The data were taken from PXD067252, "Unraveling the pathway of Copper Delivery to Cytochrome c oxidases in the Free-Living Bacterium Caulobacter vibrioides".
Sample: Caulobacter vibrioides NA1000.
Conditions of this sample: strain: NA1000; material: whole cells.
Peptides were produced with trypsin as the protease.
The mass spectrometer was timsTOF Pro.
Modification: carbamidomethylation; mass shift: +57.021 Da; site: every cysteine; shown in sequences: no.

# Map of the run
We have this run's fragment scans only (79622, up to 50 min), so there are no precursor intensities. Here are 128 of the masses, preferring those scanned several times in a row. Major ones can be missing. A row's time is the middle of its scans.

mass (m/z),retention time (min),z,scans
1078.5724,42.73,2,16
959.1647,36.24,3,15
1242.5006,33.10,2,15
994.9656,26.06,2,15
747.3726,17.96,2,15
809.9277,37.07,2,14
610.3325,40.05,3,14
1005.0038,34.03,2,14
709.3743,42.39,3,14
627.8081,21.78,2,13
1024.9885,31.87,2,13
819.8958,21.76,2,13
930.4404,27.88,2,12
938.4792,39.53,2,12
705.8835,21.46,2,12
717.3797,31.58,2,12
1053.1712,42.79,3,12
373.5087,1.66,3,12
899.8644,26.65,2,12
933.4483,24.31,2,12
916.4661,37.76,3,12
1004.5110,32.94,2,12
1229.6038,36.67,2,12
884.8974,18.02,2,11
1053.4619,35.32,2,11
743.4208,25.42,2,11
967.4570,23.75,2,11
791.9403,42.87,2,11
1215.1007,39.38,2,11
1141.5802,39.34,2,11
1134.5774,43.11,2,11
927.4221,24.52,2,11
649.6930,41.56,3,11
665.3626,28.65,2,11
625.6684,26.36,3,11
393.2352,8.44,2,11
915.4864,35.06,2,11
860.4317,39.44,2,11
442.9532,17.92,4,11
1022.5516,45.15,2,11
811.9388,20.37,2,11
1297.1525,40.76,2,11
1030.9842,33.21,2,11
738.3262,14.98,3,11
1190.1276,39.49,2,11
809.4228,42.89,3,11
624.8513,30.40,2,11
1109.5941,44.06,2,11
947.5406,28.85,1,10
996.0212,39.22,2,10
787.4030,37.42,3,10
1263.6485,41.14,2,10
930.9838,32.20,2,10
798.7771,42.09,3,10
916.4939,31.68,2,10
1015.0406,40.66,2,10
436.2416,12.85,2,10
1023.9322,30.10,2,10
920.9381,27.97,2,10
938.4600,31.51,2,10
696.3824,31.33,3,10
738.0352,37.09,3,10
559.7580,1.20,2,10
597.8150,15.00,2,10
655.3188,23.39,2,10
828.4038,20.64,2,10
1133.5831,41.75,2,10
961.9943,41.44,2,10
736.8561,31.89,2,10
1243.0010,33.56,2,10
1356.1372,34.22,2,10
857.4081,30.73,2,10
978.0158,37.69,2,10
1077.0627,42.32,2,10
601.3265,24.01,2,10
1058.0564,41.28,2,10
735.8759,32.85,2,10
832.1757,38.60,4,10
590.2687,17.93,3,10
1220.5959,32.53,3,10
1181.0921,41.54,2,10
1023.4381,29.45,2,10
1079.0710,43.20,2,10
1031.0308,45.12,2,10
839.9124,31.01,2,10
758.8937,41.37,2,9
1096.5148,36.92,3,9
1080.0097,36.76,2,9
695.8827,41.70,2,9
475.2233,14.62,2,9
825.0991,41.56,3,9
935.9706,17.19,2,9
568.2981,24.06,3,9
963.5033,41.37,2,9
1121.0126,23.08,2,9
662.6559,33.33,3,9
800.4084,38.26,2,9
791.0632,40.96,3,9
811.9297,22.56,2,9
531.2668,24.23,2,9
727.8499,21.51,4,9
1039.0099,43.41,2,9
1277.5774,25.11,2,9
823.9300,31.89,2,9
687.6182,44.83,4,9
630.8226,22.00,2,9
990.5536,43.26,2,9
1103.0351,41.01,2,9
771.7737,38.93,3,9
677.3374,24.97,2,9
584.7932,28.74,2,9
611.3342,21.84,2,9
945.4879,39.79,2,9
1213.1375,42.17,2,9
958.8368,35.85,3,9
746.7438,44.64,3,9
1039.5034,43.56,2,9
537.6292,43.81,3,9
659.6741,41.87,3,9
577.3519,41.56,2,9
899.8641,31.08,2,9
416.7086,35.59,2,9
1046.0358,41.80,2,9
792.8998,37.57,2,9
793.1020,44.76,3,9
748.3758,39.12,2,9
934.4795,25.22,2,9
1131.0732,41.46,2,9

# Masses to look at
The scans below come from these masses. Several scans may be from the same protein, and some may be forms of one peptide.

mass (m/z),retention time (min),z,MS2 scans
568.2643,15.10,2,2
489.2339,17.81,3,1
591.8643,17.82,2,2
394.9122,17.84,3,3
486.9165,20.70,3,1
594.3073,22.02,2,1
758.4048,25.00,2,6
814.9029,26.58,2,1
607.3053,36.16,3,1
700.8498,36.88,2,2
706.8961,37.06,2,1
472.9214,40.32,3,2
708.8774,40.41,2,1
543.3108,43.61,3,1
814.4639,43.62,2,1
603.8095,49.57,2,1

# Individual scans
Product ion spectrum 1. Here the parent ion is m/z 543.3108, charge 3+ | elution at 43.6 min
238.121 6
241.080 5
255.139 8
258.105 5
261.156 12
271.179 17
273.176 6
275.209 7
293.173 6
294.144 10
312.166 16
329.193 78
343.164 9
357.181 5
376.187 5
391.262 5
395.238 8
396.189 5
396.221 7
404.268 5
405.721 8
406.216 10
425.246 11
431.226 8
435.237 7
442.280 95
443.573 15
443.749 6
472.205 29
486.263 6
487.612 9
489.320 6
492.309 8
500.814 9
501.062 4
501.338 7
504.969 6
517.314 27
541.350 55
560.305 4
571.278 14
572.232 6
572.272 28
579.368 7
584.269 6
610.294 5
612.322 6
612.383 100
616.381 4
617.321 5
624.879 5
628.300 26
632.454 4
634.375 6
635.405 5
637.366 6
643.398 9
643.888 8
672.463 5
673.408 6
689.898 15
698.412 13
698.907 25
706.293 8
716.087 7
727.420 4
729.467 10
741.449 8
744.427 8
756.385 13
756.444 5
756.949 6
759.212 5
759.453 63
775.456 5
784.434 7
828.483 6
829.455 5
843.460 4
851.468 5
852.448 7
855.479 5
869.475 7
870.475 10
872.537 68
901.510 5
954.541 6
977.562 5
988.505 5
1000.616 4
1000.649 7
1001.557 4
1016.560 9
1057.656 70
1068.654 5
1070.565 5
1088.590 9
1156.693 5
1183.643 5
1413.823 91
Top hit: DVEQVGKLFAVLGPR
Reliability: confident, 99%
Lower-ranked matches: nothing close
Protein: Large ribosomal subunit protein bL17 (rplQ, B8H4G0)
Peak labels:
- y3 +GPR, 329.193
- y4 +L, 442.280
- y5 +V, 541.350
- y5++, 271.179
- y6 +A, 612.383
- y7 +F, 759.453
- y8 +L, 872.537
- y9 +K, 1000.616
- y9++, 500.814
- y10 +G, 1057.656
- y13 +EQV, 1413.823
- y14++ +V, 756.949
- y14+++, 504.969
- b4, 472.205
- b5 +V, 571.278
- b6 +G, 628.300
- b7 +K, 756.385
- b8 +L, 869.475
- b8++, 435.237
- b9 +F, 1016.560
- b14++, 727.420
- y3-NH3, 312.166
- y4-NH3, 425.246
- y9-NH3++, 492.309
- y12-NH3++, 634.375
- y13-H2O++, 698.412
- y13-NH3++, 698.907
- b6-H2O, 610.294
- b8-H2O, 851.468
- b8-NH3, 852.448
- b10-NH3, 1070.565

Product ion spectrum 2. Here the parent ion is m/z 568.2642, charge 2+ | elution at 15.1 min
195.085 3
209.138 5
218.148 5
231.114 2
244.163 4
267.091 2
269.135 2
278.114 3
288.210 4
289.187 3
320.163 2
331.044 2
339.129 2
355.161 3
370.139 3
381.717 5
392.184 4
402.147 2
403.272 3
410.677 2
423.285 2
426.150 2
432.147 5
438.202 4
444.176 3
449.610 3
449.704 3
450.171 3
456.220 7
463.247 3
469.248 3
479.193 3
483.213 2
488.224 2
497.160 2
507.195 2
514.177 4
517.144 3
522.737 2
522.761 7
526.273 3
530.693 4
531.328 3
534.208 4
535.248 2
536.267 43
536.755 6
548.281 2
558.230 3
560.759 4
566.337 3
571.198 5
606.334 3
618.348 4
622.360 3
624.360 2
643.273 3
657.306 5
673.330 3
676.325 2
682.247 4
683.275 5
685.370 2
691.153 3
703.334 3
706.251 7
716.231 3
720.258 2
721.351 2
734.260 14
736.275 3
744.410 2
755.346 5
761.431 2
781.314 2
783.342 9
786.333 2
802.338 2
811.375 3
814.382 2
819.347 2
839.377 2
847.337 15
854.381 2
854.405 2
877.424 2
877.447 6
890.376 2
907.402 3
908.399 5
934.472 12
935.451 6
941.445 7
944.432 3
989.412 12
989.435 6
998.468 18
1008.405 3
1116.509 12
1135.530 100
Top hit: HGGM(+15.99)DGYIAAK
Reliability: confident, 99%
Lower-ranked matches: nothing close
Protein: UDP-N-acetylmuramoylalanine--D-glutamate ligase (murD, B8H096)
Peak labels:
- y2 +AK, 218.148
- y3 +A, 289.187
- y6 +GYI, 622.360
- y9 +GM(+15.99)D, 941.445
- y10 +G, 998.468
- b2 +HG, 195.085
- b5 +GM(+15.99)D, 514.177
- b6 +G, 571.198
- b7 +Y, 734.260
- b8 +I, 847.337
- b10 +AA, 989.412
- y9-CH4SO, 877.447
- y10-CH4SO, 934.472
- b6-CH4SO, 507.195
- b8-CH4SO, 783.342
- b9-CH4SO, 854.381
- a8, 819.347
- prec-CH4SO++, 536.267
- prec, 1135.530

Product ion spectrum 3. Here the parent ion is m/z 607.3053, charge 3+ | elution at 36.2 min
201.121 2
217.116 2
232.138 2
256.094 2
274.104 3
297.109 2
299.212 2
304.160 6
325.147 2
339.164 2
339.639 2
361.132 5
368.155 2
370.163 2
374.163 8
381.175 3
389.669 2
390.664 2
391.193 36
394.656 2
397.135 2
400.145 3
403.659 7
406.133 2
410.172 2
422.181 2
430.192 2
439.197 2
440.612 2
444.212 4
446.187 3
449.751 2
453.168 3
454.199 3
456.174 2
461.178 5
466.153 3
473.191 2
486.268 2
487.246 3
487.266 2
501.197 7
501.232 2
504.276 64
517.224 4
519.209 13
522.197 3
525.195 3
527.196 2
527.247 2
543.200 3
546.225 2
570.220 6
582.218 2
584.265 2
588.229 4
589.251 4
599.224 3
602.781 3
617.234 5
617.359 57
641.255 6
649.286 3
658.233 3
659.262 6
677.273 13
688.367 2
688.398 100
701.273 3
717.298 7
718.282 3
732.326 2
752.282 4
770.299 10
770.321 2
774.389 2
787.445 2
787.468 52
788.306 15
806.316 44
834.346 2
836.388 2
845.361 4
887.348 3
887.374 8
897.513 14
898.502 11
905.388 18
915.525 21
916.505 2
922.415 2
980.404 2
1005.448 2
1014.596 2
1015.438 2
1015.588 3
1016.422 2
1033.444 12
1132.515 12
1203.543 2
Top hit: STGDTGSAEVQVAILSER
Reliability: confident, 99%
Lower-ranked matches: nothing close
Protein: Small ribosomal subunit protein uS15 (rpsO, B8GWZ1)
Peak labels:
- y2 +ER, 304.160
- y3 +S, 391.193
- y4 +L, 504.276
- y5 +I, 617.359
- y6 +A, 688.398
- y7 +V, 787.468
- y8 +Q, 915.525
- y9 +V, 1014.596
- b4, 361.132
- b6 +TG, 519.209
- b8 +SA, 677.273
- b9 +E, 806.316
- b10 +V, 905.388
- b11 +Q, 1033.444
- b12 +V, 1132.515
- b13 +A, 1203.543
- y3-NH3, 374.163
- y4-H2O, 486.268
- y4-NH3, 487.246
- y8-H2O, 897.513
- y8-NH3, 898.502
- y8-NH3++, 449.751
- b6-H2O, 501.197
- b7-H2O, 588.229
- b8-H2O, 659.262
- b9-H2O, 788.306
- b10-H2O, 887.374
- b11-H2O, 1015.438
- b11-NH3, 1016.422
- a11, 1005.448
- internal LS, 201.121
- internal TGD-H2O, 256.094
- internal TGD, 274.104

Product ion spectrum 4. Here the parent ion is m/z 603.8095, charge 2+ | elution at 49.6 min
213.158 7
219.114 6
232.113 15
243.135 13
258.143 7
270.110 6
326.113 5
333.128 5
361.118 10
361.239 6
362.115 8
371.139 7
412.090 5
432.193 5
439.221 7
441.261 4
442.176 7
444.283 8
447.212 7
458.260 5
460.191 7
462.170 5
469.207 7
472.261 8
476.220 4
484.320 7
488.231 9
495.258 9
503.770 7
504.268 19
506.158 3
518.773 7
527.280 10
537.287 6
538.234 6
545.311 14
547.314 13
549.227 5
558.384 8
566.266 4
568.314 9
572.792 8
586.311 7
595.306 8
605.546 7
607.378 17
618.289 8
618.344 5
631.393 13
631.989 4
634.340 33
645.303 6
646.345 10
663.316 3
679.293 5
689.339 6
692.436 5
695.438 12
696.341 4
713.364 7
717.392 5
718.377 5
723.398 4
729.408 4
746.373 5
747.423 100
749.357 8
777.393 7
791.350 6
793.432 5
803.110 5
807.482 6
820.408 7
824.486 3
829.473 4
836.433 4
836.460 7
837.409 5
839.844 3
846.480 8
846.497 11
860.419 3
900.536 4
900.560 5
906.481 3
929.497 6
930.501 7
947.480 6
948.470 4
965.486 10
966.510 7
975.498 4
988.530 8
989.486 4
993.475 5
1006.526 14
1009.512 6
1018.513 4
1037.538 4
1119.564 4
Top hit: AECVLSGTLEK
Reliability: confident, 99%
Lower-ranked matches: nothing close
Protein: UDP-N-acetylmuramoylalanine--D-glutamate ligase (murD, B8H096)
Peak labels:
- y5, 547.314
- y6 +S, 634.340
- y7 +L, 747.423
- y8 +V, 846.497
- y9 +C, 1006.526
- y9++, 503.770
- b3 +AEC, 361.118
- b4 +V, 460.191
- y2-H2O, 258.143
- y7-H2O, 729.408
- y8-NH3, 829.473
- y9-H2O, 988.530
- y9-NH3, 989.486
- y9-NH3++, 495.258
- b4-H2O, 442.176
- a3, 333.128
- a4, 432.193

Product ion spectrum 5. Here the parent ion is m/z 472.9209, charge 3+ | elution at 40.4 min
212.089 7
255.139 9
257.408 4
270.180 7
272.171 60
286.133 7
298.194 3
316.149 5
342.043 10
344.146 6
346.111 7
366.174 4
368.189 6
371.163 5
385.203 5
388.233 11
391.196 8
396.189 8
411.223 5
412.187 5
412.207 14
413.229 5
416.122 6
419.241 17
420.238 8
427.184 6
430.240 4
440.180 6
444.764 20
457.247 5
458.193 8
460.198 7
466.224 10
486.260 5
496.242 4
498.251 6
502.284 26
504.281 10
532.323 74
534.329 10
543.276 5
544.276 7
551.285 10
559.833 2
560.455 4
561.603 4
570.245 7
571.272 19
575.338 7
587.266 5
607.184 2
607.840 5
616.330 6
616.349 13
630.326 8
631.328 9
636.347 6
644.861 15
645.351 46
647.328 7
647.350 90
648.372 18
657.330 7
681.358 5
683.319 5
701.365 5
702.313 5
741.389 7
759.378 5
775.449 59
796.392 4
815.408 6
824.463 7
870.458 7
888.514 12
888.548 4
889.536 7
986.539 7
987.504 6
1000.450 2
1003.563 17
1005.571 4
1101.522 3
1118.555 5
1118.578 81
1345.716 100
Top hit: AGGIDDLKDLFPR
Reliability: confident, 99%
Lower-ranked matches: nothing close
Protein: UDP-N-acetylmuramoylalanine--D-glutamate ligase (murD, B8H096)
Peak labels:
- y2 +PR, 272.171
- y3 +F, 419.241
- y4 +L, 532.323
- y5 +D, 647.350
- y6 +K, 775.449
- y6++, 388.233
- y7 +L, 888.514
- y7++, 444.764
- y8 +D, 1003.563
- y8++, 502.284
- y9 +D, 1118.578
- y10++ +I, 616.330
- y11++ +G, 644.861
- y12 +G, 1345.716
- y5-NH3, 630.326
- y8-NH3, 986.539
- y9-NH3++, 551.285
- y11-NH3++, 636.347
- b5-H2O, 396.189
- internal IDD, 344.146
- internal KDLF, 504.281

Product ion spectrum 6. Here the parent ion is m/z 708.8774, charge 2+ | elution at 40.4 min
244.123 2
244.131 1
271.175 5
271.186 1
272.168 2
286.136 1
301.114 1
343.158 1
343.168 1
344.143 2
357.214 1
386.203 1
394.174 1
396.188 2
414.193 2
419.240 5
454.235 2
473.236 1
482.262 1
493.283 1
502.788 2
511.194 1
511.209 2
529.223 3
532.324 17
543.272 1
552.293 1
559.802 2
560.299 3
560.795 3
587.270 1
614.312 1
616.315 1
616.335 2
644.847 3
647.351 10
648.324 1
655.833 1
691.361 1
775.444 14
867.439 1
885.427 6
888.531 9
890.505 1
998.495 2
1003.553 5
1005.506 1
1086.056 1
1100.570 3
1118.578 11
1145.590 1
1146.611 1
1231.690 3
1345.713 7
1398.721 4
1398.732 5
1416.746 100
Same neutral mass as scan 5, in a different charge state and at about the same time. Shared peaks include scan 5's y5, y6, y7, y8, y9, y10++, y11++ and y12.
Top hit: AGGIDDLKDLFPR
Reliability: confident, 99%
Lower-ranked matches: nothing close
Protein: UDP-N-acetylmuramoylalanine--D-glutamate ligase (murD, B8H096)
Peak labels:
- y2 +PR, 272.168
- y3 +F, 419.240
- y4 +L, 532.324
- y5 +D, 647.351
- y6 +K, 775.444
- y7 +L, 888.531
- y8 +D, 1003.553
- y9 +D, 1118.578
- y9++, 559.802
- y10++ +I, 616.335
- y11++ +G, 644.847
- y12 +G, 1345.713
- b5, 414.193
- b6 +D, 529.223
- b9 +LKD, 885.427
- b11 +LF, 1145.590
- y8-H2O++, 493.283
- y9-H2O, 1100.570
- b5-H2O, 396.188
- b6-H2O, 511.209
- a5, 386.203
- prec, 1416.746
- internal KD, 244.131
- internal GGID, 343.158
- internal IDD, 344.143
- internal DLK, 357.214
- internal DLFP, 473.236
- y9++ M+1, 560.299
- y9++ M+2, 560.795

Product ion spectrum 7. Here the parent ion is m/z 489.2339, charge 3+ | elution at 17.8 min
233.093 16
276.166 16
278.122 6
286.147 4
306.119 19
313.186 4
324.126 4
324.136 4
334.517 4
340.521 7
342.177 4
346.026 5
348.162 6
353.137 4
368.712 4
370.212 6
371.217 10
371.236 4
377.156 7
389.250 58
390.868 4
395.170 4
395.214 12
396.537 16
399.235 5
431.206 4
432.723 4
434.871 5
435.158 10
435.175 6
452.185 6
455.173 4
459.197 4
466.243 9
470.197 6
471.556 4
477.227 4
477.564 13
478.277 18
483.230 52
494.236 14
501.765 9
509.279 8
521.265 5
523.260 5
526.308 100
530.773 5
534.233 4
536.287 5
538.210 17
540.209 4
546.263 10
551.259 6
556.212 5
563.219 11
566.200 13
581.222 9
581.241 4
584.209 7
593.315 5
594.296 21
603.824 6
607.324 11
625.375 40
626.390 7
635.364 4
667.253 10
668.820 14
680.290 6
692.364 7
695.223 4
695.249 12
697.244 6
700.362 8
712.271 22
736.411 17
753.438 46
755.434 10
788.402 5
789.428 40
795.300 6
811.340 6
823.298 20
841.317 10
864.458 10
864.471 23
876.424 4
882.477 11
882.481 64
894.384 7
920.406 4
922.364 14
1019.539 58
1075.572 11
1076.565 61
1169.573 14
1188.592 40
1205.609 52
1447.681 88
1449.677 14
Top hit: EMEGHEQVHLTR
Reliability: confident, 99%
Lower-ranked matches: nothing close
Protein: 3-demethoxyubiquinol 3-hydroxylase (coq7, A0A0H3C8N7)
Peak labels:
- y2 +TR, 276.166
- y3 +L, 389.250
- y4 +H, 526.308
- y5 +V, 625.375
- y6 +Q, 753.438
- y7 +E, 882.481
- y8 +H, 1019.539
- y9 +G, 1076.565
- y10 +E, 1205.609
- y11++ +M, 668.820
- b5, 584.209
- b7 +EQ, 841.317
- y3-H2O, 371.236
- y4-NH3, 509.279
- y6-NH3, 736.411
- y6-NH3++, 368.712
- y7-H2O, 864.471
- y8-NH3++, 501.765
- y10-NH3, 1188.592
- y10-H2O++, 594.296
- b5-H2O, 566.200
- b6-H2O, 695.249
- b7-H2O, 823.298
- b8-H2O, 922.364
- a2, 233.093
- prec-H2O+++, 483.230
- internal HEQ-H2O, 377.156
- internal HEQ, 395.170
- internal MEGH, 455.173
- internal QVHL, 478.277
- internal HEQV, 494.236

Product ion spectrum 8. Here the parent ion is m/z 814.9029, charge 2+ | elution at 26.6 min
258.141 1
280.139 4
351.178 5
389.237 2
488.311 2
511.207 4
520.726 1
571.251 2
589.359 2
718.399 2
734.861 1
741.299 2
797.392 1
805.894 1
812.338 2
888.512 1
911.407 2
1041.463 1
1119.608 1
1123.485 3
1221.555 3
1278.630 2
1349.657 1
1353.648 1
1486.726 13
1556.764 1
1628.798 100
Top hit: AAHACTEAVETVIEK
Reliability: confident, 99%
Lower-ranked matches: nothing close
Protein: 3-demethoxyubiquinol 3-hydroxylase (coq7, A0A0H3C8N7)
Peak labels:
- y3 +IEK, 389.237
- y4 +V, 488.311
- y5 +T, 589.359
- y6 +E, 718.399
- y8 +AV, 888.512
- y11 +CTE, 1278.630
- y12 +A, 1349.657
- y13 +H, 1486.726
- b3 +AAH, 280.139
- b4 +A, 351.178
- b5 +C, 511.207
- b7 +TE, 741.299
- b8 +A, 812.338
- b9 +V, 911.407
- b10++ +E, 520.726
- b11++ +T, 571.251
- b13 +VI, 1353.648
- y2-H2O, 258.141
- y13-H2O++, 734.861
- b11-H2O, 1123.485
- prec-H2O++, 805.894
- prec, 1628.798

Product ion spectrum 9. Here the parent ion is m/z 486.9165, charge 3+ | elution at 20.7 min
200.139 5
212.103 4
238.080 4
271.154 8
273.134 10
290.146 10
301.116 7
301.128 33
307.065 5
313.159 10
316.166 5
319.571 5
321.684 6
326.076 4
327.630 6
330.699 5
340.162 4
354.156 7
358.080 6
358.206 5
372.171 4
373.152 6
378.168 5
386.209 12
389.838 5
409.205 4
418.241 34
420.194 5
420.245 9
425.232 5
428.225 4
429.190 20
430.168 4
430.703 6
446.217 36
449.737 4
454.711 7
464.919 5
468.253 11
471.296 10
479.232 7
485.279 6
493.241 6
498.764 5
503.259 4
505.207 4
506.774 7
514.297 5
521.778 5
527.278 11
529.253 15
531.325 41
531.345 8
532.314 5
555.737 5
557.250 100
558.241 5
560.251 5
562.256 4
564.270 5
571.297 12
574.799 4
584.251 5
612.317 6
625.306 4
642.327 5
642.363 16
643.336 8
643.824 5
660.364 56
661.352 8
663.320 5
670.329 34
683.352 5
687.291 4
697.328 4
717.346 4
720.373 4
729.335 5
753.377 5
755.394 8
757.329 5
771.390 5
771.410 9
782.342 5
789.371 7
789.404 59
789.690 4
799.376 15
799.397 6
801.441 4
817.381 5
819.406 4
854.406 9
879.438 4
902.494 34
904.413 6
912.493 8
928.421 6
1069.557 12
Top hit: HYAGQIEELKDR
Reliability: confident, 99%
Lower-ranked matches: nothing close
Protein: 3-demethoxyubiquinol 3-hydroxylase (coq7, A0A0H3C8N7)
Peak labels:
- y2 +DR, 290.146
- y3 +K, 418.241
- y4 +L, 531.325
- y5 +E, 660.364
- y6 +E, 789.404
- y7 +I, 902.494
- y11++, 661.352
- b2 +HY, 301.128
- b3 +A, 372.171
- b4 +G, 429.190
- b5 +Q, 557.250
- b6 +I, 670.329
- b7 +E, 799.376
- b8 +E, 928.421
- y4-NH3, 514.297
- y5-H2O, 642.363
- y5-NH3, 643.336
- y5-H2O++, 321.684
- y6-H2O, 771.390
- y6-H2O++, 386.209
- y8-H2O++, 506.774
- y9-H2O, 1069.557
- y10-NH3++, 571.297
- b3-H2O, 354.156
- b7-NH3, 782.342
- a2, 273.134
- a5, 529.253

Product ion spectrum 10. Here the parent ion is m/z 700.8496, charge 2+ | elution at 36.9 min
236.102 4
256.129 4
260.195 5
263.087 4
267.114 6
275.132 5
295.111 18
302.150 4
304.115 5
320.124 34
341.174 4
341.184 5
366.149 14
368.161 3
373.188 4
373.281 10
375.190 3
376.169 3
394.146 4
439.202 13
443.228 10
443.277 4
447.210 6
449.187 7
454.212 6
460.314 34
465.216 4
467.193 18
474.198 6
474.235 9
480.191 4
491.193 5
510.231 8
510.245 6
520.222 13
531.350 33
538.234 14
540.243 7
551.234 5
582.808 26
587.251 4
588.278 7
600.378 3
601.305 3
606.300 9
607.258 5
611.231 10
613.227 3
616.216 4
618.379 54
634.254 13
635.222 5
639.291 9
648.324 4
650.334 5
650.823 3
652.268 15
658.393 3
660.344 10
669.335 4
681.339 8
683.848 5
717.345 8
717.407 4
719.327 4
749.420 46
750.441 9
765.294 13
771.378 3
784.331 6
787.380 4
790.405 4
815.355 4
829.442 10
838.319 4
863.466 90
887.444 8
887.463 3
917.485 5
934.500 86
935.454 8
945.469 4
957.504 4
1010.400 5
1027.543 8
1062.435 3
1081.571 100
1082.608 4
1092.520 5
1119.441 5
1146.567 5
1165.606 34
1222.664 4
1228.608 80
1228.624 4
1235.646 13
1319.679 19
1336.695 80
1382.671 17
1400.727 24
Top hit: TAM(+15.99)FANMSASLIK
Reliability: confident, 99%
Lower-ranked matches: nothing close
Protein: Large ribosomal subunit protein bL17 (rplQ, B8H4G0)
Peak labels:
- y2 +IK, 260.195
- y3 +L, 373.281
- y4 +S, 460.314
- y5 +A, 531.350
- y6 +S, 618.379
- y7 +M, 749.420
- y8 +N, 863.466
- y9 +A, 934.500
- y10 +F, 1081.571
- y11 +M(+15.99), 1228.608
- y12++ +A, 650.334
- b3 +TAM(+15.99), 320.124
- b4 +F, 467.193
- b5 +A, 538.234
- b6 +N, 652.268
- y6-H2O, 600.378
- y9-NH3, 917.485
- y11-NH3++, 606.300
- y12-CH4SO, 1235.646
- b3-CH4SO, 256.129
- b4-H2O, 449.187
- b5-CH4SO, 474.235
- b5-H2O, 520.222
- b6-CH4SO, 588.278
- b7-H2O, 765.294
- b10-H2O, 1010.400
- a4, 439.202
- internal M(+15.99)F-CO, 267.114
- internal M(+15.99)F, 295.111
- internal AM(+15.99)F, 366.149
- internal M(+15.99)FAN, 480.191

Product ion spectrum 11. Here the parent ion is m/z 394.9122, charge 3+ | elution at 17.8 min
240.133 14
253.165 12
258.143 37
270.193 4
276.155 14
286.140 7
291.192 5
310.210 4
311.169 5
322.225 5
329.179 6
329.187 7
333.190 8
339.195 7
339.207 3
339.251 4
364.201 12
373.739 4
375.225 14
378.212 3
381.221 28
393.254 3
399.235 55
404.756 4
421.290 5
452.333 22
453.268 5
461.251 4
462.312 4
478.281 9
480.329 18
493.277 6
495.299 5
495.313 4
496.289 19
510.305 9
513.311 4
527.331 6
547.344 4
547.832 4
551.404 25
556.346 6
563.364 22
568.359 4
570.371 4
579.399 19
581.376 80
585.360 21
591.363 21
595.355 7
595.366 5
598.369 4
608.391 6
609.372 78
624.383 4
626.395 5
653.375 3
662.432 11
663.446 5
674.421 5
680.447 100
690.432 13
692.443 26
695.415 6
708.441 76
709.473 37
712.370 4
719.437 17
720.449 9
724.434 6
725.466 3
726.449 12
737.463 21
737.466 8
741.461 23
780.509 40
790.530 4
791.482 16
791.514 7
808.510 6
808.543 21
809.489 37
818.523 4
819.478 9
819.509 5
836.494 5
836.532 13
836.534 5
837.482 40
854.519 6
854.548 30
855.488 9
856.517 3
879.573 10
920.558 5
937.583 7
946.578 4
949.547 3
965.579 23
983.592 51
Top hit: AKELRPIVEK
Reliability: confident, 99%
Lower-ranked matches: nothing close
Protein: Large ribosomal subunit protein bL17 (rplQ, B8H4G0)
Peak labels:
- y2 +EK, 276.155
- y3 +V, 375.225
- y5 +PI, 585.360
- y6 +R, 741.461
- y7 +L, 854.548
- y8 +E, 983.592
- y9++ +K, 556.346
- b3 +AKE, 329.179
- b5 +LR, 598.369
- b6 +P, 695.415
- b7 +I, 808.510
- b7++, 404.756
- y2-H2O, 258.143
- y6-NH3, 724.434
- y7-H2O, 836.534
- y8-H2O, 965.579
- y9-H2O++, 547.344
- y9-NH3++, 547.832
- b3-H2O, 311.169
- b6-H2O++, 339.207
- b7-NH3, 791.482
- b9-NH3++, 510.305
- a5, 570.371
- a7, 780.509
- internal ELR, 399.235
- internal LRPI, 480.329
- internal ELRP, 496.289
- internal KELR, 527.331

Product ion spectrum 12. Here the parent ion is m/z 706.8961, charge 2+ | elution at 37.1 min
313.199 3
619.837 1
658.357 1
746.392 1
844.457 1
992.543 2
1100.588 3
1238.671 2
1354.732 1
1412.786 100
Top hit: GVRPTLMSPIWR
Reliability: fairly confident, 90%
Lower-ranked matches: nothing close
Protein: 3-demethoxyubiquinol 3-hydroxylase (coq7, A0A0H3C8N7)
Peak labels:
- y5, 658.357
- y9, 1100.588
- b3 +GVR, 313.199
- b11, 1238.671
- b11++, 619.837
- prec, 1412.786

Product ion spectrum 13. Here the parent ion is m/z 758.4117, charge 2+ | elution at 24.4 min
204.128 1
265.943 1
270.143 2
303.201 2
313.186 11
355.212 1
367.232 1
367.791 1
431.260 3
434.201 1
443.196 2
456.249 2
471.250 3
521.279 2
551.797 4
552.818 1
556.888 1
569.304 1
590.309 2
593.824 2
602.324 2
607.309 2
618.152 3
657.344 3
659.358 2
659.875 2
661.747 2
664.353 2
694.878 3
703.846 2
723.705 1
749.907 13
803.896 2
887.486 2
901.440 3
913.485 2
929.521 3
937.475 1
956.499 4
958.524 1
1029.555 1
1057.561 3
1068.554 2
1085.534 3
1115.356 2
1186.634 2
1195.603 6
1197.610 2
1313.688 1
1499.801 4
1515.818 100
Top hit: QAISSVRDVEQVGK
Reliability: fairly confident, 90%
Lower-ranked matches: nothing close
Protein: Large ribosomal subunit protein bL17 (rplQ, B8H4G0)
Peak labels:
- y3 +VGK, 303.201
- y4 +Q, 431.260
- y9, 1029.555
- y11++ +SS, 602.324
- b3 +QAI, 313.186
- b9, 956.499
- b11++ +EQ, 607.309
- y8-NH3, 913.485
- b11-H2O, 1195.603
- prec-NH3++, 749.907

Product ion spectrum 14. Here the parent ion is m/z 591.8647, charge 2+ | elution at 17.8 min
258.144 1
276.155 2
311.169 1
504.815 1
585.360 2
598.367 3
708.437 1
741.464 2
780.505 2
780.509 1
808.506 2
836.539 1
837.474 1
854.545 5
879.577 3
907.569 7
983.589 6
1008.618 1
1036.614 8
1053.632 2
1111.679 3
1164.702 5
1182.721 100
The same neutral mass as scan 11, in a different charge state and at about the same time. The peaks in common include scan 11's b5, b7, y2, y5, y6, y7 and y8.
Top hit: AKELRPIVEK
Reliability: confident, 99%
Lower-ranked matches: nothing close
Protein: Large ribosomal subunit protein bL17 (rplQ, B8H4G0)
Peak labels:
- y2 +EK, 276.155
- y5 +PIV, 585.360
- y6 +R, 741.464
- y7 +L, 854.545
- y8 +E, 983.589
- y9 +K, 1111.679
- b5, 598.367
- b7 +PI, 808.506
- b8 +V, 907.569
- b9 +E, 1036.614
- y2-H2O, 258.144
- y7-H2O, 836.539
- b3-H2O, 311.169
- a7, 780.509
- a8, 879.577
- a9, 1008.618
- prec, 1182.721

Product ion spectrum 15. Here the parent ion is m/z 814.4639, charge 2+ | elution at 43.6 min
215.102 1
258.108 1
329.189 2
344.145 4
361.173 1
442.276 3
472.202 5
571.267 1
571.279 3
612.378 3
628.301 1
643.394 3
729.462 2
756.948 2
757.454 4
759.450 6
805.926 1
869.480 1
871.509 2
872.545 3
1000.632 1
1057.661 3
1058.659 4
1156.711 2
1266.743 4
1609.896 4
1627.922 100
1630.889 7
Same neutral mass as scan 1, at another charge and at about the same time. Shared peaks include scan 1's y3, y4, y6, y7, y8, y9, y10 and y14++.
Top hit: DVEQVGKLFAVLGPR
Reliability: confident, 99%
Lower-ranked matches: nothing close
Protein: Large ribosomal subunit protein bL17 (rplQ, B8H4G0)
Peak labels:
- y3 +GPR, 329.189
- y4 +L, 442.276
- y6 +AV, 612.378
- y7 +F, 759.450
- y8 +L, 872.545
- y9 +K, 1000.632
- y10 +G, 1057.661
- y11 +V, 1156.711
- y14++ +VEQ, 756.948
- b2 +DV, 215.102
- b3 +E, 344.145
- b4 +Q, 472.202
- b5 +V, 571.267
- b6 +G, 628.301
- b8 +KL, 869.480
- prec, 1627.922

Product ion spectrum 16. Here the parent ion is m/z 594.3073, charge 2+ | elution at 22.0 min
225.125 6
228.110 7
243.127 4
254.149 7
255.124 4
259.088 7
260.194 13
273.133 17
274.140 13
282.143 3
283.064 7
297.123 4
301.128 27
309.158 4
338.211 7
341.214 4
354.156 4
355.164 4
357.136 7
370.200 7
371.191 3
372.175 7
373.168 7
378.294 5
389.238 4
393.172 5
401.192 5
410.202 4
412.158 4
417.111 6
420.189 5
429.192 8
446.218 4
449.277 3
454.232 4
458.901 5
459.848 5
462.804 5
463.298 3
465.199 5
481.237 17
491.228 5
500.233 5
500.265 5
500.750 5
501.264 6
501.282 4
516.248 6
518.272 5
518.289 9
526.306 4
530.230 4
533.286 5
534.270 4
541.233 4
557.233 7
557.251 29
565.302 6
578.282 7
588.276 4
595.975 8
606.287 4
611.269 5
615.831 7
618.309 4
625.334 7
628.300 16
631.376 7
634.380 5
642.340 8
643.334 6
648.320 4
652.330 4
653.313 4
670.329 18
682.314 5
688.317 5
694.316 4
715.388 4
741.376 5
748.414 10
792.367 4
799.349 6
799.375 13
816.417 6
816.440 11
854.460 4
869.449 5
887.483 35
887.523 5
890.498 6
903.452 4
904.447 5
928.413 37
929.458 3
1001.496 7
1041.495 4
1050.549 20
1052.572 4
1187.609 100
Against scan 9, this peptide measures about 271.13 Da lighter. Shared peaks include scan 9's b2, b4, b5, b6, b7 and b8. Moved by the same mass: scan 9's y4 to 260.194 (y2 here), y5 to 389.238 (y3 here), y6 to 518.289 (y4 here), y7 to 631.376 (y5 here).
Top hit: HYAGQIEELK
Reliability: confident, 99%
Lower-ranked matches: nothing close
Protein: 3-demethoxyubiquinol 3-hydroxylase (coq7, A0A0H3C8N7)
Peak labels:
- y2 +LK, 260.194
- y3 +E, 389.238
- y4 +E, 518.289
- y5 +I, 631.376
- y7 +GQ, 816.440
- y8 +A, 887.483
- y9 +Y, 1050.549
- b2 +HY, 301.128
- b4 +AG, 429.192
- b5 +Q, 557.251
- b6 +I, 670.329
- b7 +E, 799.375
- b8 +E, 928.413
- b9 +L, 1041.495
- y4-H2O, 500.265
- y4-NH3, 501.264
- b3-H2O, 354.156
- b6-H2O, 652.330
- b6-NH3, 653.313
- a2, 273.133
- a4, 401.192
- prec, 1187.609
- internal QIE, 371.191
- internal IEE, 372.175
- internal YAGQ, 420.189
- internal QIEE, 500.233

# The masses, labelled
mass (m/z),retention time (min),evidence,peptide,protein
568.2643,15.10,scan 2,HGGM(+15.99)DGYIAAK,murD
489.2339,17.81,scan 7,EMEGHEQVHLTR,coq7
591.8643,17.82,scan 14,AKELRPIVEK,rplQ
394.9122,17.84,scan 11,AKELRPIVEK,rplQ
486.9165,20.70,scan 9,HYAGQIEELKDR,coq7
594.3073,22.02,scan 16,HYAGQIEELK,coq7
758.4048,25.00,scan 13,QAISSVRDVEQVGK,rplQ
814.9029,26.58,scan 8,AAHACTEAVETVIEK,coq7
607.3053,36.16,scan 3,STGDTGSAEVQVAILSER,rpsO
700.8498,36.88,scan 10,TAM(+15.99)FANMSASLIK,rplQ
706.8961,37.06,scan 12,GVRPTLMSPIWR,coq7
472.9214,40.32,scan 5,AGGIDDLKDLFPR,murD
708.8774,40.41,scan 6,AGGIDDLKDLFPR,murD
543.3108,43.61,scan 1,DVEQVGKLFAVLGPR,rplQ
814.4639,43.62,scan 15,DVEQVGKLFAVLGPR,rplQ
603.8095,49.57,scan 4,AECVLSGTLEK,murD

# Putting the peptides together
- Scans 1, 10, 11, 13, 14 and 15: 4 peptides of Large ribosomal subunit protein bL17 (rplQ, B8H4G0). These scans cover residues 18-30, 41-50 and 65-86 of its 137 residues.
- Scans 2, 4, 5 and 6: 3 peptides of UDP-N-acetylmuramoylalanine--D-glutamate ligase (murD, B8H096). These scans cover residues 200-210, 370-382 and 404-414 of its 471 residues.
- Scans 7, 8, 9, 12 and 16: 5 peptides of 3-demethoxyubiquinol 3-hydroxylase (coq7, A0A0H3C8N7). These scans cover residues 58-69, 78-89 and 106-132 of its 186 residues.